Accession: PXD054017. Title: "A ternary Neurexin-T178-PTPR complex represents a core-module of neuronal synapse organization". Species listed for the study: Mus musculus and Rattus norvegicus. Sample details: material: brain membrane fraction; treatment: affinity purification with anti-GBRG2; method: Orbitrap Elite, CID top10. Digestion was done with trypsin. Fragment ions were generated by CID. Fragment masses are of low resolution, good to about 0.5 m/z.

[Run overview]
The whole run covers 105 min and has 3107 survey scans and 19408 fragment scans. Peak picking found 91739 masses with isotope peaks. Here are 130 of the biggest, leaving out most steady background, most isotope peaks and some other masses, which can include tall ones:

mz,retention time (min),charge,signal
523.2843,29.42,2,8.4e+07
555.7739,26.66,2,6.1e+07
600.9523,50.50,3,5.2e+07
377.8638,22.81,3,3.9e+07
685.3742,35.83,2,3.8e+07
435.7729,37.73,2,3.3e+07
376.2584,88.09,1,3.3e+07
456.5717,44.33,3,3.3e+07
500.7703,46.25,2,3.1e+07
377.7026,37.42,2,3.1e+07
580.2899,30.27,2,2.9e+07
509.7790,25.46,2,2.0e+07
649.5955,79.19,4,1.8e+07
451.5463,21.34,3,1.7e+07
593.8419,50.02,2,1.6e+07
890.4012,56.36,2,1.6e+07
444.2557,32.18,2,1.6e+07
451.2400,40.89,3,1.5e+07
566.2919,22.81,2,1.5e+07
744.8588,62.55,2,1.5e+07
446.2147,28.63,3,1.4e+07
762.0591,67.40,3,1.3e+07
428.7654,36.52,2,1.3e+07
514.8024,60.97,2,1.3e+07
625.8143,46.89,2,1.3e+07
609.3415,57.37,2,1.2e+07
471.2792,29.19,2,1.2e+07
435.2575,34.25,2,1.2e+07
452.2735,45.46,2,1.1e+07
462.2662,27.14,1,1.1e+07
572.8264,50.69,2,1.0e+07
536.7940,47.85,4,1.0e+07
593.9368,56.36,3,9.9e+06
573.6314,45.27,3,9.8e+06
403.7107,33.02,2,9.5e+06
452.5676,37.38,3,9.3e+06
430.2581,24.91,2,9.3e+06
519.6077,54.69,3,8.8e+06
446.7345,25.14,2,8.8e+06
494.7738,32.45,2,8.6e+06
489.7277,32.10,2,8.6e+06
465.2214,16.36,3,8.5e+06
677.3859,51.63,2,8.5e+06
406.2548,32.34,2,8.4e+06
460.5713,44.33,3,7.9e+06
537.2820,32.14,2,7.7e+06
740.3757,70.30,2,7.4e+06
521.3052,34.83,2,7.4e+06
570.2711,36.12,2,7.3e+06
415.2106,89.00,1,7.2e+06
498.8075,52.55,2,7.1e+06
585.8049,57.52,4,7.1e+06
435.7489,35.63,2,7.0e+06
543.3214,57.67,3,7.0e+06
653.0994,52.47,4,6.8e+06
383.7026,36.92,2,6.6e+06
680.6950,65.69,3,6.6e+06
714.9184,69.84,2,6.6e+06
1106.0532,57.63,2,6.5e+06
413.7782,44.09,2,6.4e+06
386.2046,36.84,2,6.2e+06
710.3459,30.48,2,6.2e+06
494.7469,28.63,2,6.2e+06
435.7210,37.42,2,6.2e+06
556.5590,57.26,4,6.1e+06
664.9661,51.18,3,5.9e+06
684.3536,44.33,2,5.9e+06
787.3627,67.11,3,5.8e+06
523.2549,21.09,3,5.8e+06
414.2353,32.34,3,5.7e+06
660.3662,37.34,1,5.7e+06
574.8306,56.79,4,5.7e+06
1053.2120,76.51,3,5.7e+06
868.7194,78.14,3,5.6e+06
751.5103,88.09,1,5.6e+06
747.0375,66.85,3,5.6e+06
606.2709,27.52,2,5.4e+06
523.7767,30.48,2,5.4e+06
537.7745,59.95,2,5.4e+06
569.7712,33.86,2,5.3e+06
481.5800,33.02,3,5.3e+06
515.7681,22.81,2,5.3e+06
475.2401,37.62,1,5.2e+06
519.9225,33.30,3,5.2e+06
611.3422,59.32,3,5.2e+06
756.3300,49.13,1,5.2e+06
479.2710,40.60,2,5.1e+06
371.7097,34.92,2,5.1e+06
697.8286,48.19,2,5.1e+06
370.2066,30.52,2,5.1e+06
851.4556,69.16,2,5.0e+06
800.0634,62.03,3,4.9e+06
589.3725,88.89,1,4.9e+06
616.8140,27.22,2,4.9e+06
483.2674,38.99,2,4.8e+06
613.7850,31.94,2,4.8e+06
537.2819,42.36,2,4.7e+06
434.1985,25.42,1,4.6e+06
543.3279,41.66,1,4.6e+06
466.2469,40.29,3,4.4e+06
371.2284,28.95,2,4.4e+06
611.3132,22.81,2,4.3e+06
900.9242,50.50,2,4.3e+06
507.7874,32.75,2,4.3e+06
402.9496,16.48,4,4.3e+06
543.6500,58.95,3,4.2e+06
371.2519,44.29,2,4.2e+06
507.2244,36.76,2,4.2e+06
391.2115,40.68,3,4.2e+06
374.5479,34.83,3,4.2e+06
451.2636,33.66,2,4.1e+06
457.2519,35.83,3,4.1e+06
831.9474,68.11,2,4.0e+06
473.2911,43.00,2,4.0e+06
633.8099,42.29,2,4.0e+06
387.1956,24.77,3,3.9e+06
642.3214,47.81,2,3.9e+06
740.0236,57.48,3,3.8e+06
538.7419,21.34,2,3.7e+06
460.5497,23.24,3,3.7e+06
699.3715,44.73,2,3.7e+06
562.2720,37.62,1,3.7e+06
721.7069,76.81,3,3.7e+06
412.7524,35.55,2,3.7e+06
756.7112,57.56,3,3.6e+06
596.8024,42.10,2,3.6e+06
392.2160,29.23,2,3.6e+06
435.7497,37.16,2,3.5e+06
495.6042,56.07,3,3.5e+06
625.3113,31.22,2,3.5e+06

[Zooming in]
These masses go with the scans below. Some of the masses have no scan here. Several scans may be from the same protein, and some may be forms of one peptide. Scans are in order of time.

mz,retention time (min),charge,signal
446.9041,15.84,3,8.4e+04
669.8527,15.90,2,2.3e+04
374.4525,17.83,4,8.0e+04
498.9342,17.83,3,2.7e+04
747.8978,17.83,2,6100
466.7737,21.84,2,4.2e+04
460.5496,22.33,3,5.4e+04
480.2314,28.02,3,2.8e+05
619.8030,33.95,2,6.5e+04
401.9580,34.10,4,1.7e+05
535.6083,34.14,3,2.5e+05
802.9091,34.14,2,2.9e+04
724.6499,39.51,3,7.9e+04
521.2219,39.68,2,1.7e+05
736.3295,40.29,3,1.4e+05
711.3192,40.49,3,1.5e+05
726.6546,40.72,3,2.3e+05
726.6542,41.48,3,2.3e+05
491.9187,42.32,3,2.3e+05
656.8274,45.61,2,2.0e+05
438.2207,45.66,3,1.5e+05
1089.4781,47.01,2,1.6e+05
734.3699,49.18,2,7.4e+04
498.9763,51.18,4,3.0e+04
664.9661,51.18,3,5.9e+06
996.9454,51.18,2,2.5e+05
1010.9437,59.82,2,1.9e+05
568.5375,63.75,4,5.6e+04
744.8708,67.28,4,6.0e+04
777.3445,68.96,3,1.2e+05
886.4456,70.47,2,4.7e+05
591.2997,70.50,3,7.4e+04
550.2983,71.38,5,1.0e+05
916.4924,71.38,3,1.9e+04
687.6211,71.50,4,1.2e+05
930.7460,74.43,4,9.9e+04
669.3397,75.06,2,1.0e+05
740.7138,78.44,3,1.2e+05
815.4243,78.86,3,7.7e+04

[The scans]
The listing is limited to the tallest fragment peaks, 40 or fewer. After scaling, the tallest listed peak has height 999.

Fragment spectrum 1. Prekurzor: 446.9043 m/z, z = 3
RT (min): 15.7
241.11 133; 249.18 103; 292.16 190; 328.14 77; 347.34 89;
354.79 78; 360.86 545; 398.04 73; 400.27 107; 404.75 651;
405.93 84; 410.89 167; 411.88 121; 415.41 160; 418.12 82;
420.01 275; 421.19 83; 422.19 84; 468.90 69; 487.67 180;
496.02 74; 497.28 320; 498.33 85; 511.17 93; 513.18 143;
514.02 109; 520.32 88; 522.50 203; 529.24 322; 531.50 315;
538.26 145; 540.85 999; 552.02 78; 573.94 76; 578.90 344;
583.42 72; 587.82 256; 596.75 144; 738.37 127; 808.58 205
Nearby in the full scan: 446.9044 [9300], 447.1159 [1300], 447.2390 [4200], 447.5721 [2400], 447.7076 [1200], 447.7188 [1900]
Assignment: EESGKPGAHVTVK
Probability: 99%
Could also be: n/a
Protein: Heterogeneous nuclear ribonucleoproteins A2/B1 (Hnrnpa2b1, O88569)
Fragment matches: 241.11 -> b2-H2O, 292.16 -> y5^2, 347.34 -> y3, 360.86 -> y11^3, 404.75 -> y8^2, 468.90 -> y9^2, 513.18 -> b5-H2O, 538.26 -> b11-H2O^2, 540.85 -> y11^2, 583.42 -> y5, 587.82 -> b12-H2O^2, 738.37 -> b8-H2O, 808.58 -> y8

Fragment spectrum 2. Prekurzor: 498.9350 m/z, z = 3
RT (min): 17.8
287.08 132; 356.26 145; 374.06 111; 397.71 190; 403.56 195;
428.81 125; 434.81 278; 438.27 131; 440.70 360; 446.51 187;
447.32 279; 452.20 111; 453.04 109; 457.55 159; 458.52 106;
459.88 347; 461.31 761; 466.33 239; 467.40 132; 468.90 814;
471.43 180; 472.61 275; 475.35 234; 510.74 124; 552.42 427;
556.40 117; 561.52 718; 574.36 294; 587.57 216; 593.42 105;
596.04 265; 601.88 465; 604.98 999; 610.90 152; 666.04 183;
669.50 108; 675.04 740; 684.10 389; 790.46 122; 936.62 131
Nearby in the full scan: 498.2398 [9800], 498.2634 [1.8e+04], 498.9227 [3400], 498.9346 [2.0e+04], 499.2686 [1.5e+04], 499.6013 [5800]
Assignment: [+27.9949]-EESGKPGAHVTVKK
Probability: 85%
Could also be: n/a
Protein: Heterogeneous nuclear ribonucleoproteins A2/B1 (Hnrnpa2b1, O88569)
Fragment matches: 287.08 -> b2, 374.06 -> b3, 452.20 -> b9-H2O^2, 461.31 -> b9^2, 468.90 -> y9^2, 475.35 -> y4, 510.74 -> b10^2, 552.42 -> b11-H2O^2 or y11-H2O^2, 556.40 -> y5-H2O, 561.52 -> y11^2 or b11^2, 574.36 -> y5, 596.04 -> y12-H2O^2, 601.88 -> b12-H2O^2, 604.98 -> y12^2, 610.90 -> b12^2, 666.04 -> b13-H2O^2, 669.50 -> y13^2, 675.04 -> b13^2, 936.62 -> y9

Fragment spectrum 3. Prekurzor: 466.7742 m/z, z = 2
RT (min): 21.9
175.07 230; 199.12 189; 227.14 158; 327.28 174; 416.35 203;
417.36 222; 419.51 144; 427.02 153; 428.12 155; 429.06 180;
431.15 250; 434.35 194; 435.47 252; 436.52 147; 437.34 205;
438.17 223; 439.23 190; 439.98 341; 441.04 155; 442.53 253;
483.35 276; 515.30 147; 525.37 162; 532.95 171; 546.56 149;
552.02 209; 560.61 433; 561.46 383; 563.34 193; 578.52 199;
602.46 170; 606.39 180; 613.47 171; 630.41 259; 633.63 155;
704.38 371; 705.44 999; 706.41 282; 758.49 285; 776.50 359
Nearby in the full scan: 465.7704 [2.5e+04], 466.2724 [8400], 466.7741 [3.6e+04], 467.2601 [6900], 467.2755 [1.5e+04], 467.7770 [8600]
Assignment: RAVK[+27.9949]FQR
Probability: 90%
Could also be: n/a
Protein: Large ribosomal subunit protein eL24 (Rpl24, Q8BP67)
Fragment matches: 175.07 -> y1, 327.28 -> b3, 483.35 -> b4, 602.46 -> a5, 606.39 -> y4, 613.47 -> b5-NH3, 630.41 -> b5, 705.44 -> y5, 706.41 -> y5 13C, 758.49 -> b6, 776.50 -> y6

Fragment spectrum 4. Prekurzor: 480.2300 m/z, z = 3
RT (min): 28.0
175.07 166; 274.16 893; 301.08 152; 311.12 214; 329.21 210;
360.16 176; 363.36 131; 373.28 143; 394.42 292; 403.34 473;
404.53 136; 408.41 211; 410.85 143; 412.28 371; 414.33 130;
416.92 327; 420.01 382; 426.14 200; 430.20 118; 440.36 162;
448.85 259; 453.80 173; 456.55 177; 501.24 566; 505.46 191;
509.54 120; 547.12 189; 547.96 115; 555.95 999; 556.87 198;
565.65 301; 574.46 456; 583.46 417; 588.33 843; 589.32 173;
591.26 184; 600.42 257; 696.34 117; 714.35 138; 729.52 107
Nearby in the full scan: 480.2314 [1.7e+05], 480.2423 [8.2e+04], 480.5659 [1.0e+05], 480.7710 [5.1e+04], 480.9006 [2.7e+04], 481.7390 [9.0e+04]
Assignment: [+27.9949]-YHTINGHNAEVR
Probability: 90%
Could also be: n/a
Protein: Heterogeneous nuclear ribonucleoproteins A2/B1 (Hnrnpa2b1, O88569)
Fragment matches: 175.07 -> y1, 274.16 -> y2, 301.08 -> a2, 311.12 -> b2-H2O, 329.21 -> b2, 363.36 -> y6^2, 403.34 -> y3, 404.53 -> y3 13C, 412.28 -> b3-H2O, 416.92 -> y11^3, 426.14 -> b7^2, 430.20 -> b3, 448.85 -> y8^2, 505.46 -> y9^2, 555.95 -> y10^2, 574.46 -> b10-H2O^2, 583.46 -> b10^2, 588.33 -> y5, 589.32 -> y5 13C, 714.35 -> b6

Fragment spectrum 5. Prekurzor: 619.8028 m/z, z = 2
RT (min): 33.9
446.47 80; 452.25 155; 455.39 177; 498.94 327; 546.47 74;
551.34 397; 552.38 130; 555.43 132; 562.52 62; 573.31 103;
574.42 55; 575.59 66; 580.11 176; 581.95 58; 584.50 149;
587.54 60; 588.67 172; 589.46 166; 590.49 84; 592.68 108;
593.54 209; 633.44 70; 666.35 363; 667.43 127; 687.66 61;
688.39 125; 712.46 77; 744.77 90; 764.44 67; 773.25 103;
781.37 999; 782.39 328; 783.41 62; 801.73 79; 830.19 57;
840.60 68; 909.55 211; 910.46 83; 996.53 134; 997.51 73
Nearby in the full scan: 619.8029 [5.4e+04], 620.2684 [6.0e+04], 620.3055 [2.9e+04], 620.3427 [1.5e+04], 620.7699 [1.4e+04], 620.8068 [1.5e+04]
Assignment: [+27.9949]-TLSKDDVNYR
Probability: 85%
Could also be: T[+27.9949]LSKDDVNYR (prob. 5%)
The fragments leave the site open.
Protein: Phosphatidylserine synthase 1 (Ptdss1, Q99LH2)
Fragment matches, assuming the first: 452.25 -> y3, 455.39 -> y7^2, 498.94 -> y8^2, 551.34 -> y4, 552.38 -> y4 13C, 555.43 -> y9^2 or b5-H2O, 573.31 -> b5, 666.35 -> y5, 667.43 -> y5 13C, 688.39 -> b6, 764.44 -> y6-NH3, 781.37 -> y6, 782.39 -> y6 13C, 909.55 -> y7, 910.46 -> y7 13C, 996.53 -> y8, 997.51 -> y8 13C

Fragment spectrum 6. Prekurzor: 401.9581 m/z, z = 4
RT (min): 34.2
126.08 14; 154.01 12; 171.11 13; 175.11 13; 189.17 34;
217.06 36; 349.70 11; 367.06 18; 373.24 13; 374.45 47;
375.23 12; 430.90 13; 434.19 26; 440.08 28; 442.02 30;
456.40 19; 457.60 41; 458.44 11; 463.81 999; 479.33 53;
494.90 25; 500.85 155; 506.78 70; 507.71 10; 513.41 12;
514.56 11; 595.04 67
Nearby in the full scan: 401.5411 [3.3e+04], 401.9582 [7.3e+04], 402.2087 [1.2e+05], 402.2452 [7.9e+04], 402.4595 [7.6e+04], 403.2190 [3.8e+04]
Assignment: SEAESLKGKLEEER
Probability: 98%
Could also be: n/a
Protein: Guanine nucleotide-binding protein subunit beta-5 (Gnb5, P62881)
Fragment matches: 189.17 -> a2, 217.06 -> b2, 440.08 -> y11^3, 463.81 -> y12^3, 494.90 -> y8^2, 500.85 -> y13-H2O^3, 506.78 -> y13^3, 595.04 -> y10^2

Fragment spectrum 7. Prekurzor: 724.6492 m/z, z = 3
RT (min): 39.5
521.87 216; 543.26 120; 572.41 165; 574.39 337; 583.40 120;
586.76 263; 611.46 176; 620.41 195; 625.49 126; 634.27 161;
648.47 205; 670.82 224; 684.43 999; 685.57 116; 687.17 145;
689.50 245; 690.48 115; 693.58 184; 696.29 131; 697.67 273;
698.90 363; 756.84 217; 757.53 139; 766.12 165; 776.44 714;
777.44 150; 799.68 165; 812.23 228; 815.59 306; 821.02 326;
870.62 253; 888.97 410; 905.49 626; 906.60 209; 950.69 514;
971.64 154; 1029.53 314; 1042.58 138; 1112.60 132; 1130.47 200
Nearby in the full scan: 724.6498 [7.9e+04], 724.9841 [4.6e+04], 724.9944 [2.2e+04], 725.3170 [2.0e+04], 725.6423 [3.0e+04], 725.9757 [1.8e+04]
Assignment: SGQC[+57.0215]VQAFETHESDVNSVR with a sodium ion in place of a proton (+21.982 Da); the site is not settled
Probability: 90%
Could also be: n/a
Protein: Guanine nucleotide-binding protein subunit beta-5 (Gnb5, P62881)
Fragment matches: 521.87 -> y9^2, 572.41 -> y10^2, 574.39 -> y5, 625.49 -> b11-H2O^2, 634.27 -> b11^2 or y16^3, 689.50 -> y6, 690.48 -> y6 13C, 698.90 -> b12^2, 756.84 -> y13^2, 776.44 -> y7, 777.44 -> y7 13C, 821.02 -> y14^2, 870.62 -> y15^2, 905.49 -> y8, 950.69 -> y16^2, 1029.53 -> b9, 1042.58 -> y9, 1130.47 -> b10

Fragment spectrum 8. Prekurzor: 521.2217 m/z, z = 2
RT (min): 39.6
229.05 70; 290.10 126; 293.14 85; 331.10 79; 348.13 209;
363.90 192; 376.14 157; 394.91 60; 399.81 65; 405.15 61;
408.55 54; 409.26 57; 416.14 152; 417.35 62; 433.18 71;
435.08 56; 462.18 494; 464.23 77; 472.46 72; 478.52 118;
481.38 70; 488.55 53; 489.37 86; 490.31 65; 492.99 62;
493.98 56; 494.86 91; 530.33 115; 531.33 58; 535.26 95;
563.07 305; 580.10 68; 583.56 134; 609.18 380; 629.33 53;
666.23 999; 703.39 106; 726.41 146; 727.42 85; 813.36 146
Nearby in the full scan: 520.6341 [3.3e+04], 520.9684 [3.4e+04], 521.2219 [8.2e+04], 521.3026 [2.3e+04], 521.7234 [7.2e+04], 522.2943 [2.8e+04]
Assignment: GGNFGFGDS[+27.9949]R
Probability: 90%
Could also be: n/a
Protein: Heterogeneous nuclear ribonucleoproteins A2/B1 (Hnrnpa2b1, O88569)
Fragment matches: 229.05 -> b3, 290.10 -> y2, 348.13 -> a4, 376.14 -> b4, 405.15 -> y3, 416.14 -> b5-NH3, 433.18 -> b5, 462.18 -> y4, 464.23 -> y8^2, 580.10 -> b6, 609.18 -> y5, 666.23 -> y6, 813.36 -> y7

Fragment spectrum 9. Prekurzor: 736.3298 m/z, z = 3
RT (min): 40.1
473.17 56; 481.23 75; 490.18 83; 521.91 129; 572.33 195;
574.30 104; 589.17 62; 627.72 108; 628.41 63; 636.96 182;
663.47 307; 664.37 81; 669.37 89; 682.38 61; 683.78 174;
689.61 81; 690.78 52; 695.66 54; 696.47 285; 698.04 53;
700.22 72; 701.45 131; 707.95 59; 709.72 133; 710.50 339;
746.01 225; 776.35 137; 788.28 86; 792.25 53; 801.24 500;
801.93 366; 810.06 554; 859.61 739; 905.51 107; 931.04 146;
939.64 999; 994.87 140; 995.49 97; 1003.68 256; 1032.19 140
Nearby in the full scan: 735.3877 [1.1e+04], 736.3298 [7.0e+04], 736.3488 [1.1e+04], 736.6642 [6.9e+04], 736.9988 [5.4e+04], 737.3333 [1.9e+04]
Compared with scan 7, the neutral mass is about 35.04 Da heavier. The peaks in common include that scan's y5, y7, y8 and y9^2.
Assignment: [+57.0215]-SGQC[+57.0215]VQAFETHESDVNSVR
Probability: 75%
Could also be: n/a
Protein: Guanine nucleotide-binding protein subunit beta-5 (Gnb5, P62881), if the peptide is right
Fragment matches: 473.17 -> b4-NH3, 490.18 -> b4, 521.91 -> y9^2, 572.33 -> y10^2 or b5-NH3, 574.30 -> y5, 589.17 -> b5, 636.96 -> y11^2, 669.37 -> y17^3, 700.22 -> b6-NH3, 701.45 -> y12-H2O^2, 710.50 -> y12^2, 746.01 -> y13^2, 776.35 -> y7, 788.28 -> b7, 810.06 -> y14^2, 859.61 -> y15^2, 905.51 -> y8, 939.64 -> y16^2, 1003.68 -> y17^2, 1032.19 -> y18^2

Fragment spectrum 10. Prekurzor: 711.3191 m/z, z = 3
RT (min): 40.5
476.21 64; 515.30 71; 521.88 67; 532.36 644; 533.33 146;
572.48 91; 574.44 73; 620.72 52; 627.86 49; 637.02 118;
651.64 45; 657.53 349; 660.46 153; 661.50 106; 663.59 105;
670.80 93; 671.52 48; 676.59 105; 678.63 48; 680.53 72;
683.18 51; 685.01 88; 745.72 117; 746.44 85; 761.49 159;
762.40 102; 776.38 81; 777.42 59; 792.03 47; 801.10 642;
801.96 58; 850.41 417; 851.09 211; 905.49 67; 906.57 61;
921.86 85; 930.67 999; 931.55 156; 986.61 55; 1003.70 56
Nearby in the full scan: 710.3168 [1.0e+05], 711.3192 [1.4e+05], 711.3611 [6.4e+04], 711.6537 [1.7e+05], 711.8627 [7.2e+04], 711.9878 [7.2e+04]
Compared with scan 7, the neutral mass is about 39.99 Da lighter. The peaks in common include that scan's y5, y7, y8, y9^2 and y10^2. Shifted by that mass, divided by the ion's charge: that scan's y14^2 to 801.10, y15^2 to 850.41, y16^2 to 930.67.
Assignment: SGQC[+57.0215]VQAFE[-18.0106]THESDVNSVR
Probability: 50%
Could also be: SGQC[+57.0215]VQAFET[-18.0106]HESDVNSVR (prob. 30%)
The fragments leave the site open.
Protein: Guanine nucleotide-binding protein subunit beta-5 (Gnb5, P62881)
Fragment matches, assuming the first: 515.30 -> b5-NH3, 521.88 -> y9^2, 532.36 -> b5, 533.33 -> b5 13C, 572.48 -> y10^2, 574.44 -> y5, 627.86 -> y11^2, 660.46 -> b6, 663.59 -> y17^3, 671.52 -> y6-H2O, 776.38 -> y7, 801.10 -> y14^2, 850.41 -> y15^2, 905.49 -> y8, 930.67 -> y16^2

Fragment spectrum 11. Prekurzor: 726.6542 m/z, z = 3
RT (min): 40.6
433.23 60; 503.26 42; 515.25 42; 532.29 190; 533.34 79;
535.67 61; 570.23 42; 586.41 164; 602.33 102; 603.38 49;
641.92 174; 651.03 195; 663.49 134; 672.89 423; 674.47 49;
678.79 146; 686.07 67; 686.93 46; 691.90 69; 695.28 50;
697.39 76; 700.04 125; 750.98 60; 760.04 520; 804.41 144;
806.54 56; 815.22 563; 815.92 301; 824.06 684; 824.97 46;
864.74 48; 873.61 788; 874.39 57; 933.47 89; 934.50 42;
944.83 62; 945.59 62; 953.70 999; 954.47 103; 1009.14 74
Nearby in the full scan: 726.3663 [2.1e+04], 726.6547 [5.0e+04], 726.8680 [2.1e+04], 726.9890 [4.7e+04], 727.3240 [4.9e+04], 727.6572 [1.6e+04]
Against scan 7, this peptide measures about 6.01 Da heavier. Moved by the same mass, divided by the ion's charge: scan 7's y13^2 to 760.04, y14^2 to 824.06, y15^2 to 873.61, y16^2 to 953.70.
Assignment: SGQC[+57.0215]VQAFETHESDVNS[+27.9949]VR
Probability: 80%
Could also be: n/a
Protein: Guanine nucleotide-binding protein subunit beta-5 (Gnb5, P62881), if the peptide is right
Fragment matches: 433.23 -> b4, 503.26 -> y4, 515.25 -> b5-NH3, 532.29 -> b5, 533.34 -> b5 13C, 586.41 -> y10^2, 602.33 -> y5, 603.38 -> y5 13C, 641.92 -> y11-H2O^2, 651.03 -> y11^2, 678.79 -> b12-H2O^2 or y17^3, 760.04 -> y13^2, 804.41 -> y7, 824.06 -> y14^2, 873.61 -> y15^2, 933.47 -> y8, 934.50 -> y8 13C, 953.70 -> y16^2

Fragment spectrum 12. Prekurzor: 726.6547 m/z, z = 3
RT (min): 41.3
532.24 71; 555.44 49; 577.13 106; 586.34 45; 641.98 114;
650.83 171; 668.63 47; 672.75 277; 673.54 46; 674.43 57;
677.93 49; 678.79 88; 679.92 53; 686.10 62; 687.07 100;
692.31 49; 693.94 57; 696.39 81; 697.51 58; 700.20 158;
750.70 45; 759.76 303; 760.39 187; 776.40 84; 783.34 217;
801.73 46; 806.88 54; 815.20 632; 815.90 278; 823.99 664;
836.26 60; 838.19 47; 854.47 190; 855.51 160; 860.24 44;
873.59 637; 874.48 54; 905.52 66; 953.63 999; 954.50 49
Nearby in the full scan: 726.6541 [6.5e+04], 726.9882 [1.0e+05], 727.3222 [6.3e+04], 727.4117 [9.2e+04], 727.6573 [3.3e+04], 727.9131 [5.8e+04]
Assignment: SGQC[+57.0215]VQAFET[+27.9949]HESDVNSVR
Probability: 25%
Could also be: SGQC[+57.0215]VQAFETHESDVNS[+27.9949]VR (prob. 5%)
The fragments leave the site open.
Protein: Guanine nucleotide-binding protein subunit beta-5 (Gnb5, P62881), if the peptide is right
Fragment matches, assuming the first: 532.24 -> b5, 586.34 -> y10^2, 641.98 -> y11-H2O^2, 650.83 -> y11^2, 678.79 -> y17^3, 759.76 -> y13^2, 776.40 -> y7, 823.99 -> y14^2, 873.59 -> y15^2, 905.52 -> y8, 953.63 -> y16^2

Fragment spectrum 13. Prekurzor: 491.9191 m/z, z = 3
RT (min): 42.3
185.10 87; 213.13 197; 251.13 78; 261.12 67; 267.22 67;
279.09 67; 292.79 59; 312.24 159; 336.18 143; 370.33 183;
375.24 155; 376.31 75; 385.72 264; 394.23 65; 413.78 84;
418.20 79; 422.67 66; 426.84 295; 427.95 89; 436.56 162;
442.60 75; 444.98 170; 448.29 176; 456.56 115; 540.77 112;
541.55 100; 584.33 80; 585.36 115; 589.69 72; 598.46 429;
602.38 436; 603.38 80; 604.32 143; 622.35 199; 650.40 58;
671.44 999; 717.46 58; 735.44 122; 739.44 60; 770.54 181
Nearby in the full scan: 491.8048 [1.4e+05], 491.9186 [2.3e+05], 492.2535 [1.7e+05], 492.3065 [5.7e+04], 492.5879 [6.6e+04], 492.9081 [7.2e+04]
Assignment: [+27.9949]-LHDVELHQVAER
Probability: 85%
Could also be: n/a
Protein: Guanine nucleotide-binding protein subunit beta-5 (Gnb5, P62881)
Fragment matches: 251.13 -> a2, 261.12 -> b2-H2O, 370.33 -> y6^2, 375.24 -> y3, 394.23 -> b3, 426.84 -> y7^2, 540.77 -> y9^2, 584.33 -> y5-H2O, 585.36 -> y5-NH3, 598.46 -> y10^2, 602.38 -> y5, 603.38 -> y5 13C, 604.32 -> b5-H2O, 622.35 -> b5, 650.40 -> b11^2, 717.46 -> b6-H2O, 735.44 -> b6, 739.44 -> y6

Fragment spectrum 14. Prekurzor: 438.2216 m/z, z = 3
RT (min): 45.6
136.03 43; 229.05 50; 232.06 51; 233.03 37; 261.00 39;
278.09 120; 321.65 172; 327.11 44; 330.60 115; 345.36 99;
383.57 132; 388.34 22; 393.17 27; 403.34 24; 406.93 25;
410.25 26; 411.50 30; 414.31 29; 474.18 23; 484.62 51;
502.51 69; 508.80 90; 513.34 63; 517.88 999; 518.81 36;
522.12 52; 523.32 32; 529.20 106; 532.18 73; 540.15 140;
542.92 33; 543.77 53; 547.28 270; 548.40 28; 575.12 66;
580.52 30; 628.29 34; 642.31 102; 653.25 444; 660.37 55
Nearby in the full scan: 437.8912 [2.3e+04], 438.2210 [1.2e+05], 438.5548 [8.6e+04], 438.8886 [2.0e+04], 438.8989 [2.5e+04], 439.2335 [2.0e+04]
Assignment: ADGTSDLHQLQK
Probability: 90%
Could also be: n/a
Protein: Putative ATP-dependent RNA helicase TDRD12 (Tdrd12, Q9CWU0)
Fragment matches: 321.65 -> b7-H2O^2, 330.60 -> b7^2, 345.36 -> b4, 383.57 -> y6^2, 388.34 -> y3, 414.31 -> b5-H2O, 529.20 -> b6-H2O, 547.28 -> b6, 548.40 -> b6 13C, 642.31 -> b7-H2O, 653.25 -> y5, 660.37 -> b7

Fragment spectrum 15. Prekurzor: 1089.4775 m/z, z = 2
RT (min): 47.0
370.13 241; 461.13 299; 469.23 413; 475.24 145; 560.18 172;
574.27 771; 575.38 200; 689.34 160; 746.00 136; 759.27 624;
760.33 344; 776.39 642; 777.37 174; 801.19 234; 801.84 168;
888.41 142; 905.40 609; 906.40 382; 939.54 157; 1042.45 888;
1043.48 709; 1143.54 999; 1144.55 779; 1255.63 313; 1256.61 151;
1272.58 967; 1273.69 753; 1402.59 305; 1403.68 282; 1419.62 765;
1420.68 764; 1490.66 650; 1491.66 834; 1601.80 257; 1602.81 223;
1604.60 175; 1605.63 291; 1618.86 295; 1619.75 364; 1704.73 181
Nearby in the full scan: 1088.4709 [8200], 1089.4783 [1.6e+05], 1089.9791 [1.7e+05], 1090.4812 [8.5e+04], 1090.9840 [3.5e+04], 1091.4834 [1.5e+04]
Against scan 7, the neutral mass is about 6.01 Da heavier. Recurring here: scan 7's y5, y6, y7, y8 and y9.
Assignment: [+27.9949]-SGQC[+57.0215]VQAFETHESDVNSVR
Probability: 65%
Could also be: S[+27.9949]GQC[+57.0215]VQAFETHESDVNSVR (prob. 20%)
The fragments leave the site open.
Protein: Guanine nucleotide-binding protein subunit beta-5 (Gnb5, P62881)
Fragment matches, assuming the first: 461.13 -> b4, 475.24 -> y4, 560.18 -> b5, 574.27 -> y5, 575.38 -> y5 13C, 689.34 -> y6, 746.00 -> y13^2, 759.27 -> b7, 760.33 -> b7 13C, 776.39 -> y7, 777.37 -> y7 13C, 888.41 -> y8-NH3 or b8-H2O, 905.40 -> y8, 939.54 -> y16^2, 1042.45 -> y9, 1043.48 -> y9 13C, 1143.54 -> y10, 1144.55 -> y10 13C, 1272.58 -> y11, 1273.69 -> y11 13C, 1402.59 -> b12, 1403.68 -> b12 13C, 1419.62 -> y12, 1420.68 -> y12 13C, 1490.66 -> y13, 1601.80 -> y14-NH3, 1602.81 -> y14-NH3 13C, 1604.60 -> b14, 1618.86 -> y14, 1619.75 -> y14 13C

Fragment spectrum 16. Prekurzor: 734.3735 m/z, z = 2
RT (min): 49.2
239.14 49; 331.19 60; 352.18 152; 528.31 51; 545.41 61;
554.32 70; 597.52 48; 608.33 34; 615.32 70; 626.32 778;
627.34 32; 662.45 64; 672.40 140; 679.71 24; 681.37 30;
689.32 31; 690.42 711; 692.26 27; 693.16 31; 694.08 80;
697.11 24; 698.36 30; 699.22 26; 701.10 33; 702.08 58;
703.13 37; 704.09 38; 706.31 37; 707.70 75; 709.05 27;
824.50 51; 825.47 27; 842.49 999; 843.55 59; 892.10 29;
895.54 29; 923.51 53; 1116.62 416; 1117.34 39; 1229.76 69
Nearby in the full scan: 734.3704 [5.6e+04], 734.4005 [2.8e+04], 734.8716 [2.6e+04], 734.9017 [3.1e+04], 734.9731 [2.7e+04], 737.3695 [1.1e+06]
Assignment: none found

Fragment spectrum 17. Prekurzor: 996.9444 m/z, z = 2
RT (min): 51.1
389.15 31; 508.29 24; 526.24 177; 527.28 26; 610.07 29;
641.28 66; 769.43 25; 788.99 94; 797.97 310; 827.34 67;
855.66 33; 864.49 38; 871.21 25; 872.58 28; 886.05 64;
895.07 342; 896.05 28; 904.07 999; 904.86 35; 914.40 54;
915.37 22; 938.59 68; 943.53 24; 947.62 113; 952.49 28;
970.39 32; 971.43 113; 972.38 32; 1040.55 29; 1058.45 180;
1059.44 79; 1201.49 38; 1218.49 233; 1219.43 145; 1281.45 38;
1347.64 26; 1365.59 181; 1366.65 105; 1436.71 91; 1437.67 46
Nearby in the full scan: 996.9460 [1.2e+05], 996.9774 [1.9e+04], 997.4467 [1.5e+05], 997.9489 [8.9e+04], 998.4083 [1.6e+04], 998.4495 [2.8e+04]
Assignment: VSPDGTAFC[+57.0215]SGSWDHTLR
Probability: 99%
Could also be: n/a
Protein: Guanine nucleotide-binding protein subunit beta-5 (Gnb5, P62881)
Fragment matches: 389.15 -> y3, 508.29 -> y4-H2O, 526.24 -> y4, 527.28 -> y4 13C, 641.28 -> y5, 769.43 -> y13^2, 788.99 -> y14-H2O^2, 797.97 -> y14^2, 827.34 -> y6, 895.07 -> y16-H2O^2, 904.07 -> y16^2, 914.40 -> y7, 915.37 -> y7 13C, 947.62 -> y17^2, 971.43 -> y8, 972.38 -> y8 13C, 1040.55 -> y9-H2O, 1058.45 -> y9, 1059.44 -> y9 13C, 1201.49 -> y10-NH3, 1218.49 -> y10, 1219.43 -> y10 13C, 1347.64 -> y11-H2O, 1365.59 -> y11, 1366.65 -> y11 13C, 1436.71 -> y12, 1437.67 -> y12 13C

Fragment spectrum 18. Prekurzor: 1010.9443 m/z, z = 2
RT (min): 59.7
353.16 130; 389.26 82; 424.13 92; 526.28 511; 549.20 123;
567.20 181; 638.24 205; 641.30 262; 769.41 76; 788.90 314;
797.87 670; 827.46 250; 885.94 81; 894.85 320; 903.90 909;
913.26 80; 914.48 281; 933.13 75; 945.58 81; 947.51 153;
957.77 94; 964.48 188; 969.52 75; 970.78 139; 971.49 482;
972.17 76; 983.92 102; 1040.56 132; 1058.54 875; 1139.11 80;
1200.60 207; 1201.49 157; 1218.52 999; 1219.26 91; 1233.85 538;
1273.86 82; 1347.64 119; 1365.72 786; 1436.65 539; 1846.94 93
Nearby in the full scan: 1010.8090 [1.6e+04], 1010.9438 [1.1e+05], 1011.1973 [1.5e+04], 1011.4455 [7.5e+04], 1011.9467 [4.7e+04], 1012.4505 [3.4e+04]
Against scan 17, this peptide measures about 28.00 Da heavier. Recurring here: scan 17's y9, y10, y11, y12, y13^2, y14^2, y16^2 and y17^2.
Assignment: [+27.9949]-VSPDGTAFC[+57.0215]SGSWDHTLR
Probability: 80%
Could also be: n/a
Protein: Guanine nucleotide-binding protein subunit beta-5 (Gnb5, P62881), if the peptide is right
Fragment matches: 389.26 -> y3, 526.28 -> y4, 567.20 -> b6-H2O, 638.24 -> b7-H2O, 641.30 -> y5, 769.41 -> y13^2, 788.90 -> y14-H2O^2, 797.87 -> y14^2, 827.46 -> y6, 903.90 -> y16^2, 914.48 -> y7, 947.51 -> y17^2, 971.49 -> y8, 1040.56 -> y9-H2O, 1058.54 -> y9, 1200.60 -> y10-H2O, 1218.52 -> y10, 1347.64 -> y11-H2O, 1365.72 -> y11, 1436.65 -> y12, 1846.94 -> b17

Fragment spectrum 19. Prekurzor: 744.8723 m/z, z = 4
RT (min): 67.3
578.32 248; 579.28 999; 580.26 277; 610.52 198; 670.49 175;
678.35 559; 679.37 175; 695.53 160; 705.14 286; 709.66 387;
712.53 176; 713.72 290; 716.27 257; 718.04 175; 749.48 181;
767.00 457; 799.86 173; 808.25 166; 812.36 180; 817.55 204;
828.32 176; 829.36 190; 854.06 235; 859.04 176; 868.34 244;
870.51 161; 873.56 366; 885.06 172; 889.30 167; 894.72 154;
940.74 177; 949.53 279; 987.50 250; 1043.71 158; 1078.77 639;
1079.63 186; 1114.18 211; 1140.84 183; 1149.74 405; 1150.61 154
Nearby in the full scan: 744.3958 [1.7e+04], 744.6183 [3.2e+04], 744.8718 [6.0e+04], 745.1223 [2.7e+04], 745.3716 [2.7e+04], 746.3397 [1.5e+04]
Assignment: IPLSVC[+57.0215]FPEYKGQNTYEEAAVYIQR selected as M+1
Probability: 90%
Could also be: n/a
Protein: Guanine nucleotide-binding protein G(z) subunit alpha (Gnaz, O70443)
Fragment matches: 579.28 -> y4, 580.26 -> y4 13C, 670.49 -> b6, 678.35 -> y5, 679.37 -> y5 13C, 749.48 -> y6, 817.55 -> b7 or b14^2, 868.34 -> b15^2, 949.53 -> y8 or b16^2, 1043.71 -> b9, 1078.77 -> b18^2 or y9, 1114.18 -> b19^2, 1149.74 -> b20^2

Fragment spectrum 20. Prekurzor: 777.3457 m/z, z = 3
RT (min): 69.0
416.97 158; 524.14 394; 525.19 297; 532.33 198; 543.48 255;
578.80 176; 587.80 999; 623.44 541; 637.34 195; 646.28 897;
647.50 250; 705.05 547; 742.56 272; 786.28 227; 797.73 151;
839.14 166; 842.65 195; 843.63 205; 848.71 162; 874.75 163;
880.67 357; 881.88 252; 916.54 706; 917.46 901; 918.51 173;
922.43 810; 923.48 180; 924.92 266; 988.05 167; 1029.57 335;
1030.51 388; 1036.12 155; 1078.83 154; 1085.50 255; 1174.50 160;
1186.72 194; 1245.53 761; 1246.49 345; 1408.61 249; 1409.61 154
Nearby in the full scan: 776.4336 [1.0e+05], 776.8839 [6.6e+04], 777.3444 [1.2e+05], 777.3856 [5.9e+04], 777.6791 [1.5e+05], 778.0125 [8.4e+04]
Assignment: S[+27.9949]SEYHLEDNAAYYLNDLER
Probability: 30%
Could also be: SS[+27.9949]EYHLEDNAAYYLNDLER (prob. 30%); [+27.9949]-SSEYHLEDNAAYYLNDLER (prob. 20%)
The fragments leave the site open.
Protein: Guanine nucleotide-binding protein G(z) subunit alpha (Gnaz, O70443), if the peptide is right
Fragment matches, assuming the first: 532.33 -> y4, 543.48 -> y8^2 or b9-H2O^2, 578.80 -> y9^2 or b10-H2O^2, 587.80 -> b10^2, 623.44 -> b11^2, 646.28 -> y5, 705.05 -> b12^2, 786.28 -> b13^2, 922.43 -> y7, 923.48 -> y7 13C, 1078.83 -> b18^2, 1085.50 -> y8, 1174.50 -> b10, 1245.53 -> b11, 1246.49 -> b11 13C, 1408.61 -> b12, 1409.61 -> b12 13C

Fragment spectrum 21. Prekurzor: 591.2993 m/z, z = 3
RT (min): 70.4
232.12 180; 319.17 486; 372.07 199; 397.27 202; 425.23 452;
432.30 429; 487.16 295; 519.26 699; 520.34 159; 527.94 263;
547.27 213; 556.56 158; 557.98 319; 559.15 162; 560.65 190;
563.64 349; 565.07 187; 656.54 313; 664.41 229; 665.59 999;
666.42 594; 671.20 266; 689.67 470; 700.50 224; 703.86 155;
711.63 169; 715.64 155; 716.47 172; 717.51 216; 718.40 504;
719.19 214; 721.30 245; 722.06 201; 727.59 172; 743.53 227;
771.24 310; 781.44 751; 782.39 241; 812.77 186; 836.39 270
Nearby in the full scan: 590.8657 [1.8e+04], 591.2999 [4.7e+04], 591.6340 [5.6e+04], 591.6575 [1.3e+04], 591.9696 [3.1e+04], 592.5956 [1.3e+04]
Assignment: ESIIFGASSVDFSLSGR
Probability: 99%
Could also be: n/a
Protein: Guanine nucleotide-binding protein subunit beta-5 (Gnb5, P62881)
Fragment matches: 232.12 -> y2, 319.17 -> y3, 425.23 -> b4-H2O, 432.30 -> y4, 519.26 -> y5, 520.34 -> y5 13C, 527.94 -> y10^2, 563.64 -> y11^2, 665.59 -> y13^2, 666.42 -> y6, 718.40 -> b7, 727.59 -> b14^2, 771.24 -> b15^2, 781.44 -> y7, 782.39 -> y7 13C

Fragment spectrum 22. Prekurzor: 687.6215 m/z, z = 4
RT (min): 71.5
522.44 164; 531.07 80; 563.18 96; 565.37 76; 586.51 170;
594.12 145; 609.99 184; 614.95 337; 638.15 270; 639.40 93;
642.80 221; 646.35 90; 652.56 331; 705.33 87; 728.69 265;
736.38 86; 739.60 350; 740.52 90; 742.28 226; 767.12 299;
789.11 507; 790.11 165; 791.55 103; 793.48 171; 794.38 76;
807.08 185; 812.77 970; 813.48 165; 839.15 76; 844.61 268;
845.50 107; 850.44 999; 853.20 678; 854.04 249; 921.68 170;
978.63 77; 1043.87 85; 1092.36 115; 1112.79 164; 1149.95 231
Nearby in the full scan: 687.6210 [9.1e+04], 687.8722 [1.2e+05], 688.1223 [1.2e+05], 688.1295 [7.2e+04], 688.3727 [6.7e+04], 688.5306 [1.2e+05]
Assignment: AKLHDVELHQVAERVEALGQFVMK
Probability: 99%
Could also be: n/a
Protein: Guanine nucleotide-binding protein subunit beta-5 (Gnb5, P62881)
Fragment matches: 522.44 -> b9^2, 565.37 -> b5, 586.51 -> b10^2, 614.95 -> y16^3, 639.40 -> y11^2, 642.80 -> b17^3, 646.35 -> b6-H2O, 652.56 -> y5 or y17^3, 728.69 -> y19^3, 739.60 -> y13^2, 742.28 -> b20^3, 789.11 -> y14^2, 793.48 -> b7, 794.38 -> b7 13C, 812.77 -> y21^3, 850.44 -> y22^3, 853.20 -> y15^2, 921.68 -> y16^2, 1092.36 -> y19^2, 1112.79 -> b20^2, 1149.95 -> y20^2

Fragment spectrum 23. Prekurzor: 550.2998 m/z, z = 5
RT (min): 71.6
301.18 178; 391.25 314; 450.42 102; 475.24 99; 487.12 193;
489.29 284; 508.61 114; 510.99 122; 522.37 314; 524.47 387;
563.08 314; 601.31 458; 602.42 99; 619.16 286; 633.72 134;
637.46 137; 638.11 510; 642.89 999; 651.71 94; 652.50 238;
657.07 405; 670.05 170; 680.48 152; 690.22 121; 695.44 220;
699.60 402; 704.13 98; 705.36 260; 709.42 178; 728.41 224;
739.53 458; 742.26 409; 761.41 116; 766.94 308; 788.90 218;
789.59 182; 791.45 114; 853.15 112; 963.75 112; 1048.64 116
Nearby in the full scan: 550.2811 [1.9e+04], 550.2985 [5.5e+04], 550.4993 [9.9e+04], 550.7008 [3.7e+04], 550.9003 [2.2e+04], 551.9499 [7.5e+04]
Same neutral mass as scan 22, in a different charge state and at about the same time. Shared peaks include scan 22's b9^2, b17^3, b20^3, y13^2, y14^2 and y15^2.
Assignment: AKLHDVELHQVAERVEALGQFVMK
Probability: 99%
Could also be: n/a
Protein: Guanine nucleotide-binding protein subunit beta-5 (Gnb5, P62881)
Fragment matches: 450.42 -> b4, 522.37 -> b9^2, 524.47 -> y4, 642.89 -> b17^3, 652.50 -> y5, 699.60 -> b19^3, 704.13 -> y12^2, 709.42 -> y6, 739.53 -> y13^2, 742.26 -> b20^3, 766.94 -> y20^3, 788.90 -> y14^2, 791.45 -> b21^3, 853.15 -> y15^2, 963.75 -> b17^2, 1048.64 -> b19^2

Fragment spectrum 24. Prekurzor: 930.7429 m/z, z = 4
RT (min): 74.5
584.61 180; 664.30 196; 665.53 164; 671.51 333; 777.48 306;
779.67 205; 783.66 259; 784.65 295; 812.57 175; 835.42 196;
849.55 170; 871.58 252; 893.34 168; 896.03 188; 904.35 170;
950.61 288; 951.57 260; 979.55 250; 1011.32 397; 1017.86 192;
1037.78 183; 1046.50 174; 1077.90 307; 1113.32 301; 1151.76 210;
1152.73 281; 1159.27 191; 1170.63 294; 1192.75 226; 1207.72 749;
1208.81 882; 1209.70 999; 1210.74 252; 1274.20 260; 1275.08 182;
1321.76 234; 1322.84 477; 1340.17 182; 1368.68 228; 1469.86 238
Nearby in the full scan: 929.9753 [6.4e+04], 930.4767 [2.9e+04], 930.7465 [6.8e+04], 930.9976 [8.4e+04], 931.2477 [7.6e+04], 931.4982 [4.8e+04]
Assignment: SLQEHLPDVVVYN[+0.9840]AGTDVLEGDRLGGLSISPAGIVK
Probability: 25%
Could also be: SLQ[+0.9840]EHLPDVVVYNAGTDVLEGDRLGGLSISPAGIVK (prob. 5%); SLQEHLPDVVVYNAGTDVLEGDR[+0.9840]LGGLSISPAGIVK (prob. 5%)
The fragments leave the site open.
Protein: Histone deacetylase 11 (Hdac11, Q91WA3), if the peptide is right
Fragment matches, assuming the first: 584.61 -> y6, 671.51 -> y7, 777.48 -> a7, 784.65 -> y8, 812.57 -> b15^2, 835.42 -> y25^3 or y17^2, 871.58 -> y9, 950.61 -> b27^3, 1046.50 -> b30^3, 1077.90 -> y22^2, 1113.32 -> y23^2, 1159.27 -> b34^3, 1170.63 -> y24^2, 1340.17 -> b25^2, 1368.68 -> b26^2

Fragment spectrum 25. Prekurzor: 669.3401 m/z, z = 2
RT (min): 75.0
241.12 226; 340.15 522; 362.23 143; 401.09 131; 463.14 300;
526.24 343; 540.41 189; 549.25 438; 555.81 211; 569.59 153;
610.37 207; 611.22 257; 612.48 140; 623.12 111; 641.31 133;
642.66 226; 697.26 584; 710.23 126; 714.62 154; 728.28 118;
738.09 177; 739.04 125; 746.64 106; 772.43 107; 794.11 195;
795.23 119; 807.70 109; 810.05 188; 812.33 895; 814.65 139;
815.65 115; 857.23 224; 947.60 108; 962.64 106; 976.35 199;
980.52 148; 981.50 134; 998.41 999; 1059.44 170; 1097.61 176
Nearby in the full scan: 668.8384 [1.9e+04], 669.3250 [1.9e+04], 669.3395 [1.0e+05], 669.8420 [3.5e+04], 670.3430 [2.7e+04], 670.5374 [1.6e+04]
Assignment: [+27.9949]-VIVWDSFTTNK
Probability: 85%
Could also be: n/a
Protein: Guanine nucleotide-binding protein subunit beta-5 (Gnb5, P62881)
Fragment matches: 241.12 -> b2, 340.15 -> b3, 362.23 -> y3, 463.14 -> y4, 526.24 -> b4, 540.41 -> y9-H2O^2, 549.25 -> y9^2, 610.37 -> y5, 641.31 -> b5, 697.26 -> y6, 710.23 -> b6-H2O, 728.28 -> b6, 812.33 -> y7, 976.35 -> b8, 998.41 -> y8, 1059.44 -> b9-H2O, 1097.61 -> y9

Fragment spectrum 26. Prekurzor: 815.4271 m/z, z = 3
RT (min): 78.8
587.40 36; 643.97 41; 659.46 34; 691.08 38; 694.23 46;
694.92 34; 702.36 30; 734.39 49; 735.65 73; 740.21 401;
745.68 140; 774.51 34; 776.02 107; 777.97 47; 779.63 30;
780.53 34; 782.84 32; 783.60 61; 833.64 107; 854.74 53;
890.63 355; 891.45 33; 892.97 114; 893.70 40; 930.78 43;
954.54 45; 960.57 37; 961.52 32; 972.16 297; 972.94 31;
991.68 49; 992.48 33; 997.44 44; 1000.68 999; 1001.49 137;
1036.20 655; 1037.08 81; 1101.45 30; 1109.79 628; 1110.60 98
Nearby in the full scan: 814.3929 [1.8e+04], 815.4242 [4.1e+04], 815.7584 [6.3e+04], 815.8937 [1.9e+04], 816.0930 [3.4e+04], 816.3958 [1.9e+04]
Assignment: LLFAGYNDYTINVWDVLKGSR
Probability: 99%
Could also be: n/a
Protein: Guanine nucleotide-binding protein subunit beta-5 (Gnb5, P62881)
Fragment matches: 587.40 -> y10^2, 643.97 -> y11^2, 659.46 -> y6, 740.21 -> y19^3, 774.51 -> y7, 776.02 -> y13^2, 833.64 -> y14^2, 890.63 -> y15^2, 960.57 -> y8, 972.16 -> y16^2, 1000.68 -> y17^2, 1036.20 -> y18^2, 1109.79 -> y19^2

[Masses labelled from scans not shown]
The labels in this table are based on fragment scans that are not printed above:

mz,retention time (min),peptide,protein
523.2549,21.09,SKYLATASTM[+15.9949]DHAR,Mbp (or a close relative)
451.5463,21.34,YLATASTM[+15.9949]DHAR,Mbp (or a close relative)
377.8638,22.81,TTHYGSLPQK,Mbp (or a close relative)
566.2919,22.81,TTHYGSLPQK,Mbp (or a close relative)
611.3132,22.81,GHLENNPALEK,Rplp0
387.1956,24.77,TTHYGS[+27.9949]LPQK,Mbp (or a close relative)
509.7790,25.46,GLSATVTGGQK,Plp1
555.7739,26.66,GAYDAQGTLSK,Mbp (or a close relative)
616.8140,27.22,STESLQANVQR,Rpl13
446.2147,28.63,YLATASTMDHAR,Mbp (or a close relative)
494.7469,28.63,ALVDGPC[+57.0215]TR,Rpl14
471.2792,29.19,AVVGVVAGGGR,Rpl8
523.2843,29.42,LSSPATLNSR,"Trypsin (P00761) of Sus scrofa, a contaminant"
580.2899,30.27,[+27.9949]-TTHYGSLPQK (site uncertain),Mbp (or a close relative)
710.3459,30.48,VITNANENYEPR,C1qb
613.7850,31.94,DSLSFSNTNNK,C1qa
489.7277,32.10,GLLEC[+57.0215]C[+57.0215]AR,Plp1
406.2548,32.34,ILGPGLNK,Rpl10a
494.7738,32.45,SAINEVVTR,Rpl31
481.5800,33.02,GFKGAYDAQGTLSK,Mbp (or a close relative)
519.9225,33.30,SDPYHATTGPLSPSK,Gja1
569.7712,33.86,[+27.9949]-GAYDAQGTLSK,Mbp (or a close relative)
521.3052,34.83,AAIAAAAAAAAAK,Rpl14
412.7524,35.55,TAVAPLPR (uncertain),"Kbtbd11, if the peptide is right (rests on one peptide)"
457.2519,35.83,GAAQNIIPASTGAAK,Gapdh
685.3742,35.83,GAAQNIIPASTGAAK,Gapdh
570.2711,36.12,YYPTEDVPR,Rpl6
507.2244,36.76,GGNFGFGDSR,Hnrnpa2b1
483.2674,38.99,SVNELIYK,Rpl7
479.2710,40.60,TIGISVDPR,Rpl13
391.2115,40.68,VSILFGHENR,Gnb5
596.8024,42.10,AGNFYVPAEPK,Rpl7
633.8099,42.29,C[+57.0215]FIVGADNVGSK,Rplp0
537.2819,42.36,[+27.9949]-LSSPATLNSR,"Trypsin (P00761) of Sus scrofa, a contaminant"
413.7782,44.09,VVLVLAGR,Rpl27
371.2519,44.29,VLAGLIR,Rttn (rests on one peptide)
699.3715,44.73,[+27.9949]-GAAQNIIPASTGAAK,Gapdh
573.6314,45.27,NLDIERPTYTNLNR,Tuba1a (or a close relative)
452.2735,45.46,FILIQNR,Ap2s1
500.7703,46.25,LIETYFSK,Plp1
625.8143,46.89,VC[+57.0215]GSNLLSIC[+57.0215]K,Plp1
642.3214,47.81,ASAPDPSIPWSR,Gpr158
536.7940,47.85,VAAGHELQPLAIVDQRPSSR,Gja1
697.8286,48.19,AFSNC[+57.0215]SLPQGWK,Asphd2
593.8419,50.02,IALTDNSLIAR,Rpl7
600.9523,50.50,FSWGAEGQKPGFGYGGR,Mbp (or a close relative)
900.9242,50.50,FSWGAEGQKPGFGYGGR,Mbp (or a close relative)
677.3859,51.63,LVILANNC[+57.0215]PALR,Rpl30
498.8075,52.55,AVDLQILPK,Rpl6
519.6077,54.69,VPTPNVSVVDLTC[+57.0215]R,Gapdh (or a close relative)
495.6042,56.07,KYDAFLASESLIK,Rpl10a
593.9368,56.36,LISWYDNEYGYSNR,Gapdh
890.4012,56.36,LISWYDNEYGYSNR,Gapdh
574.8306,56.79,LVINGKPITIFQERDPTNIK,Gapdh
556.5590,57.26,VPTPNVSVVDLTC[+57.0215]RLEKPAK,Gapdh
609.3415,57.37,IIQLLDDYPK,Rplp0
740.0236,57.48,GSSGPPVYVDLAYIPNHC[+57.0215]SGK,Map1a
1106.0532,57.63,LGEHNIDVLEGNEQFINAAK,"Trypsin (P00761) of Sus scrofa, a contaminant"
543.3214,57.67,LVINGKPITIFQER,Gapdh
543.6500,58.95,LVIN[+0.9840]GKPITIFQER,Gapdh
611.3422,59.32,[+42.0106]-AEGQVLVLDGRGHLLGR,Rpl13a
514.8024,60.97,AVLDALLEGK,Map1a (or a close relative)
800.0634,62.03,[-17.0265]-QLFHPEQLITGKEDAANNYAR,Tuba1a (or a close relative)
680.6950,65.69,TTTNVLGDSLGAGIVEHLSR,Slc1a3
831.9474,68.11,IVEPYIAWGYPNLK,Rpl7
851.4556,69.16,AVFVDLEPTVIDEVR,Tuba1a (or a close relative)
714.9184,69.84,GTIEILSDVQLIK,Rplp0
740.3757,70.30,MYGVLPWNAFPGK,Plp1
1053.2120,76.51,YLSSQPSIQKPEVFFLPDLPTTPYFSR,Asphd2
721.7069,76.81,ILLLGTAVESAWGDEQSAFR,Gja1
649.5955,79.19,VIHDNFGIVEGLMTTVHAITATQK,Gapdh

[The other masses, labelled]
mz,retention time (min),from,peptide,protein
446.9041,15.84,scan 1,EESGKPGAHVTVK,Hnrnpa2b1
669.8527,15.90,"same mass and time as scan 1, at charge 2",EESGKPGAHVTVK,Hnrnpa2b1
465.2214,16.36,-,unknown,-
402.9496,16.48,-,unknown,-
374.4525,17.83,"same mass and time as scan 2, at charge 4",[+27.9949]-EESGKPGAHVTVKK,Hnrnpa2b1
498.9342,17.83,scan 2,[+27.9949]-EESGKPGAHVTVKK,Hnrnpa2b1
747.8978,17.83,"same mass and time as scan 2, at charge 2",[+27.9949]-EESGKPGAHVTVKK,Hnrnpa2b1
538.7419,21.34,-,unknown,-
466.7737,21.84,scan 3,RAVK[+27.9949]FQR,Rpl24
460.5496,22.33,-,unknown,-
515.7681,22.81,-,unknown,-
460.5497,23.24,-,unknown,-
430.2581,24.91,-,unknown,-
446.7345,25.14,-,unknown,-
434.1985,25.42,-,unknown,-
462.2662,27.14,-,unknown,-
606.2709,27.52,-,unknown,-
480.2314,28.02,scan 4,[+27.9949]-YHTINGHNAEVR,Hnrnpa2b1
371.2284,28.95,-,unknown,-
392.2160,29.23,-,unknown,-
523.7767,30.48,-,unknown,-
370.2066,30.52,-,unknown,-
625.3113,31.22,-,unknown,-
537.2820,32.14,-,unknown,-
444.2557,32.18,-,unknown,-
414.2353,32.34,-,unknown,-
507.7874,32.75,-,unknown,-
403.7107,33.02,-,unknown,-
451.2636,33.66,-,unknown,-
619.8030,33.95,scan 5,[+27.9949]-TLSKDDVNYR (site uncertain),Ptdss1
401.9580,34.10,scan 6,SEAESLKGKLEEER,Gnb5
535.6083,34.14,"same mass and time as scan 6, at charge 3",SEAESLKGKLEEER,Gnb5
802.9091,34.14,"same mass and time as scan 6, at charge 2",SEAESLKGKLEEER,Gnb5
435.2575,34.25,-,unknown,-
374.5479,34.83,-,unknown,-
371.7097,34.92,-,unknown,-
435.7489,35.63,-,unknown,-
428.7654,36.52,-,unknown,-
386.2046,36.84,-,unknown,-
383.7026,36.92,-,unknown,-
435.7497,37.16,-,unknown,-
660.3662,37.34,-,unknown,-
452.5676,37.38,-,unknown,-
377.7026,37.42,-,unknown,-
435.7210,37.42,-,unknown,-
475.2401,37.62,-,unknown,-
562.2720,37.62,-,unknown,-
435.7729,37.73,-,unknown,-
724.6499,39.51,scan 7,SGQC[+57.0215]VQAFETHESDVNSVR + a sodium ion in place of a proton (+21.982 Da) (site open),Gnb5
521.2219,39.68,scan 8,GGNFGFGDS[+27.9949]R,Hnrnpa2b1
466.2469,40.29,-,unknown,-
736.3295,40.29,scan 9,[+57.0215]-SGQC[+57.0215]VQAFETHESDVNSVR (uncertain),"Gnb5, if the peptide is right"
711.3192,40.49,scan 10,SGQC[+57.0215]VQAFE[-18.0106]THESDVNSVR (site uncertain),Gnb5
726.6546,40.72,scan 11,SGQC[+57.0215]VQAFETHESDVNS[+27.9949]VR (uncertain),"Gnb5, if the peptide is right"
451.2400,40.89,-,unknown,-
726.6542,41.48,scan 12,SGQC[+57.0215]VQAFET[+27.9949]HESDVNSVR (only a guess),"Gnb5, if the peptide is right"
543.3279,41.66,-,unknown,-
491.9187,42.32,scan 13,[+27.9949]-LHDVELHQVAER,Gnb5
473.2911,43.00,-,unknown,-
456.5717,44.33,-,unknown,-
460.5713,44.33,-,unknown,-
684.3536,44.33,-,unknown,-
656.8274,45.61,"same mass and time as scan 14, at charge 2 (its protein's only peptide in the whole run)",ADGTSDLHQLQK,Tdrd12 (rests on one peptide)
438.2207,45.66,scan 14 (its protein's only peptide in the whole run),ADGTSDLHQLQK,Tdrd12 (rests on one peptide)
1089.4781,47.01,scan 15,[+27.9949]-SGQC[+57.0215]VQAFETHESDVNSVR (site uncertain),Gnb5
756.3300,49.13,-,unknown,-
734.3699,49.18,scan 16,unknown,-
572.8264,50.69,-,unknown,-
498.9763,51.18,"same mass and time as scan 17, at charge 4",VSPDGTAFC[+57.0215]SGSWDHTLR,Gnb5
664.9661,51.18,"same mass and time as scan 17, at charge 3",VSPDGTAFC[+57.0215]SGSWDHTLR,Gnb5
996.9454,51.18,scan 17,VSPDGTAFC[+57.0215]SGSWDHTLR,Gnb5
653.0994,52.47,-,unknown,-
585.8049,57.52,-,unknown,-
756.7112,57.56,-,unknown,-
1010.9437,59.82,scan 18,[+27.9949]-VSPDGTAFC[+57.0215]SGSWDHTLR (uncertain),"Gnb5, if the peptide is right"
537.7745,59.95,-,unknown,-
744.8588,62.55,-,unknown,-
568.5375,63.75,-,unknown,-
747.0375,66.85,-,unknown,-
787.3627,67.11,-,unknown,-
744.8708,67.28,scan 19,IPLSVC[+57.0215]FPEYKGQNTYEEAAVYIQR selected as M+1,Gnaz
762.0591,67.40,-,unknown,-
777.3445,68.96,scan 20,S[+27.9949]SEYHLEDNAAYYLNDLER (only a guess),"Gnaz, if the peptide is right"
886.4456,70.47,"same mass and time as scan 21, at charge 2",ESIIFGASSVDFSLSGR,Gnb5
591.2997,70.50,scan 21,ESIIFGASSVDFSLSGR,Gnb5
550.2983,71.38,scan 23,AKLHDVELHQVAERVEALGQFVMK,Gnb5
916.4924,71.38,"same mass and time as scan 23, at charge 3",AKLHDVELHQVAERVEALGQFVMK,Gnb5
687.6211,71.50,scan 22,AKLHDVELHQVAERVEALGQFVMK,Gnb5
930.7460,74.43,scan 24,SLQEHLPDVVVYN[+0.9840]AGTDVLEGDRLGGLSISPAGIVK (only a guess),"Hdac11, if the peptide is right"
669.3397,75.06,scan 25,[+27.9949]-VIVWDSFTTNK,Gnb5
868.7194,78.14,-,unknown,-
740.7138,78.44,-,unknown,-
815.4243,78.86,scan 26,LLFAGYNDYTINVWDVLKGSR,Gnb5
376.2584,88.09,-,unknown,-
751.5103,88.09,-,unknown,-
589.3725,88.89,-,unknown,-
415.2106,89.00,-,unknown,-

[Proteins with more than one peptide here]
- Scans 1, 2, 4 and 8: 4 peptides of Heterogeneous nuclear ribonucleoproteins A2/B1 (Hnrnpa2b1, O88569). These scans cover residues 100-113, 174-185 and 204-213 of its 353 residues.
- Scans 6, 7, 10, 13, 15, 17, 21, 22, 23, 25 and 26: 8 peptides of Guanine nucleotide-binding protein subunit beta-5 (Gnb5, P62881). These scans cover residues 59-96, 129-139, 270-288, 322-359 and 375-392 of its 395 residues. Scans 9, 11, 12 and 18 may belong here too.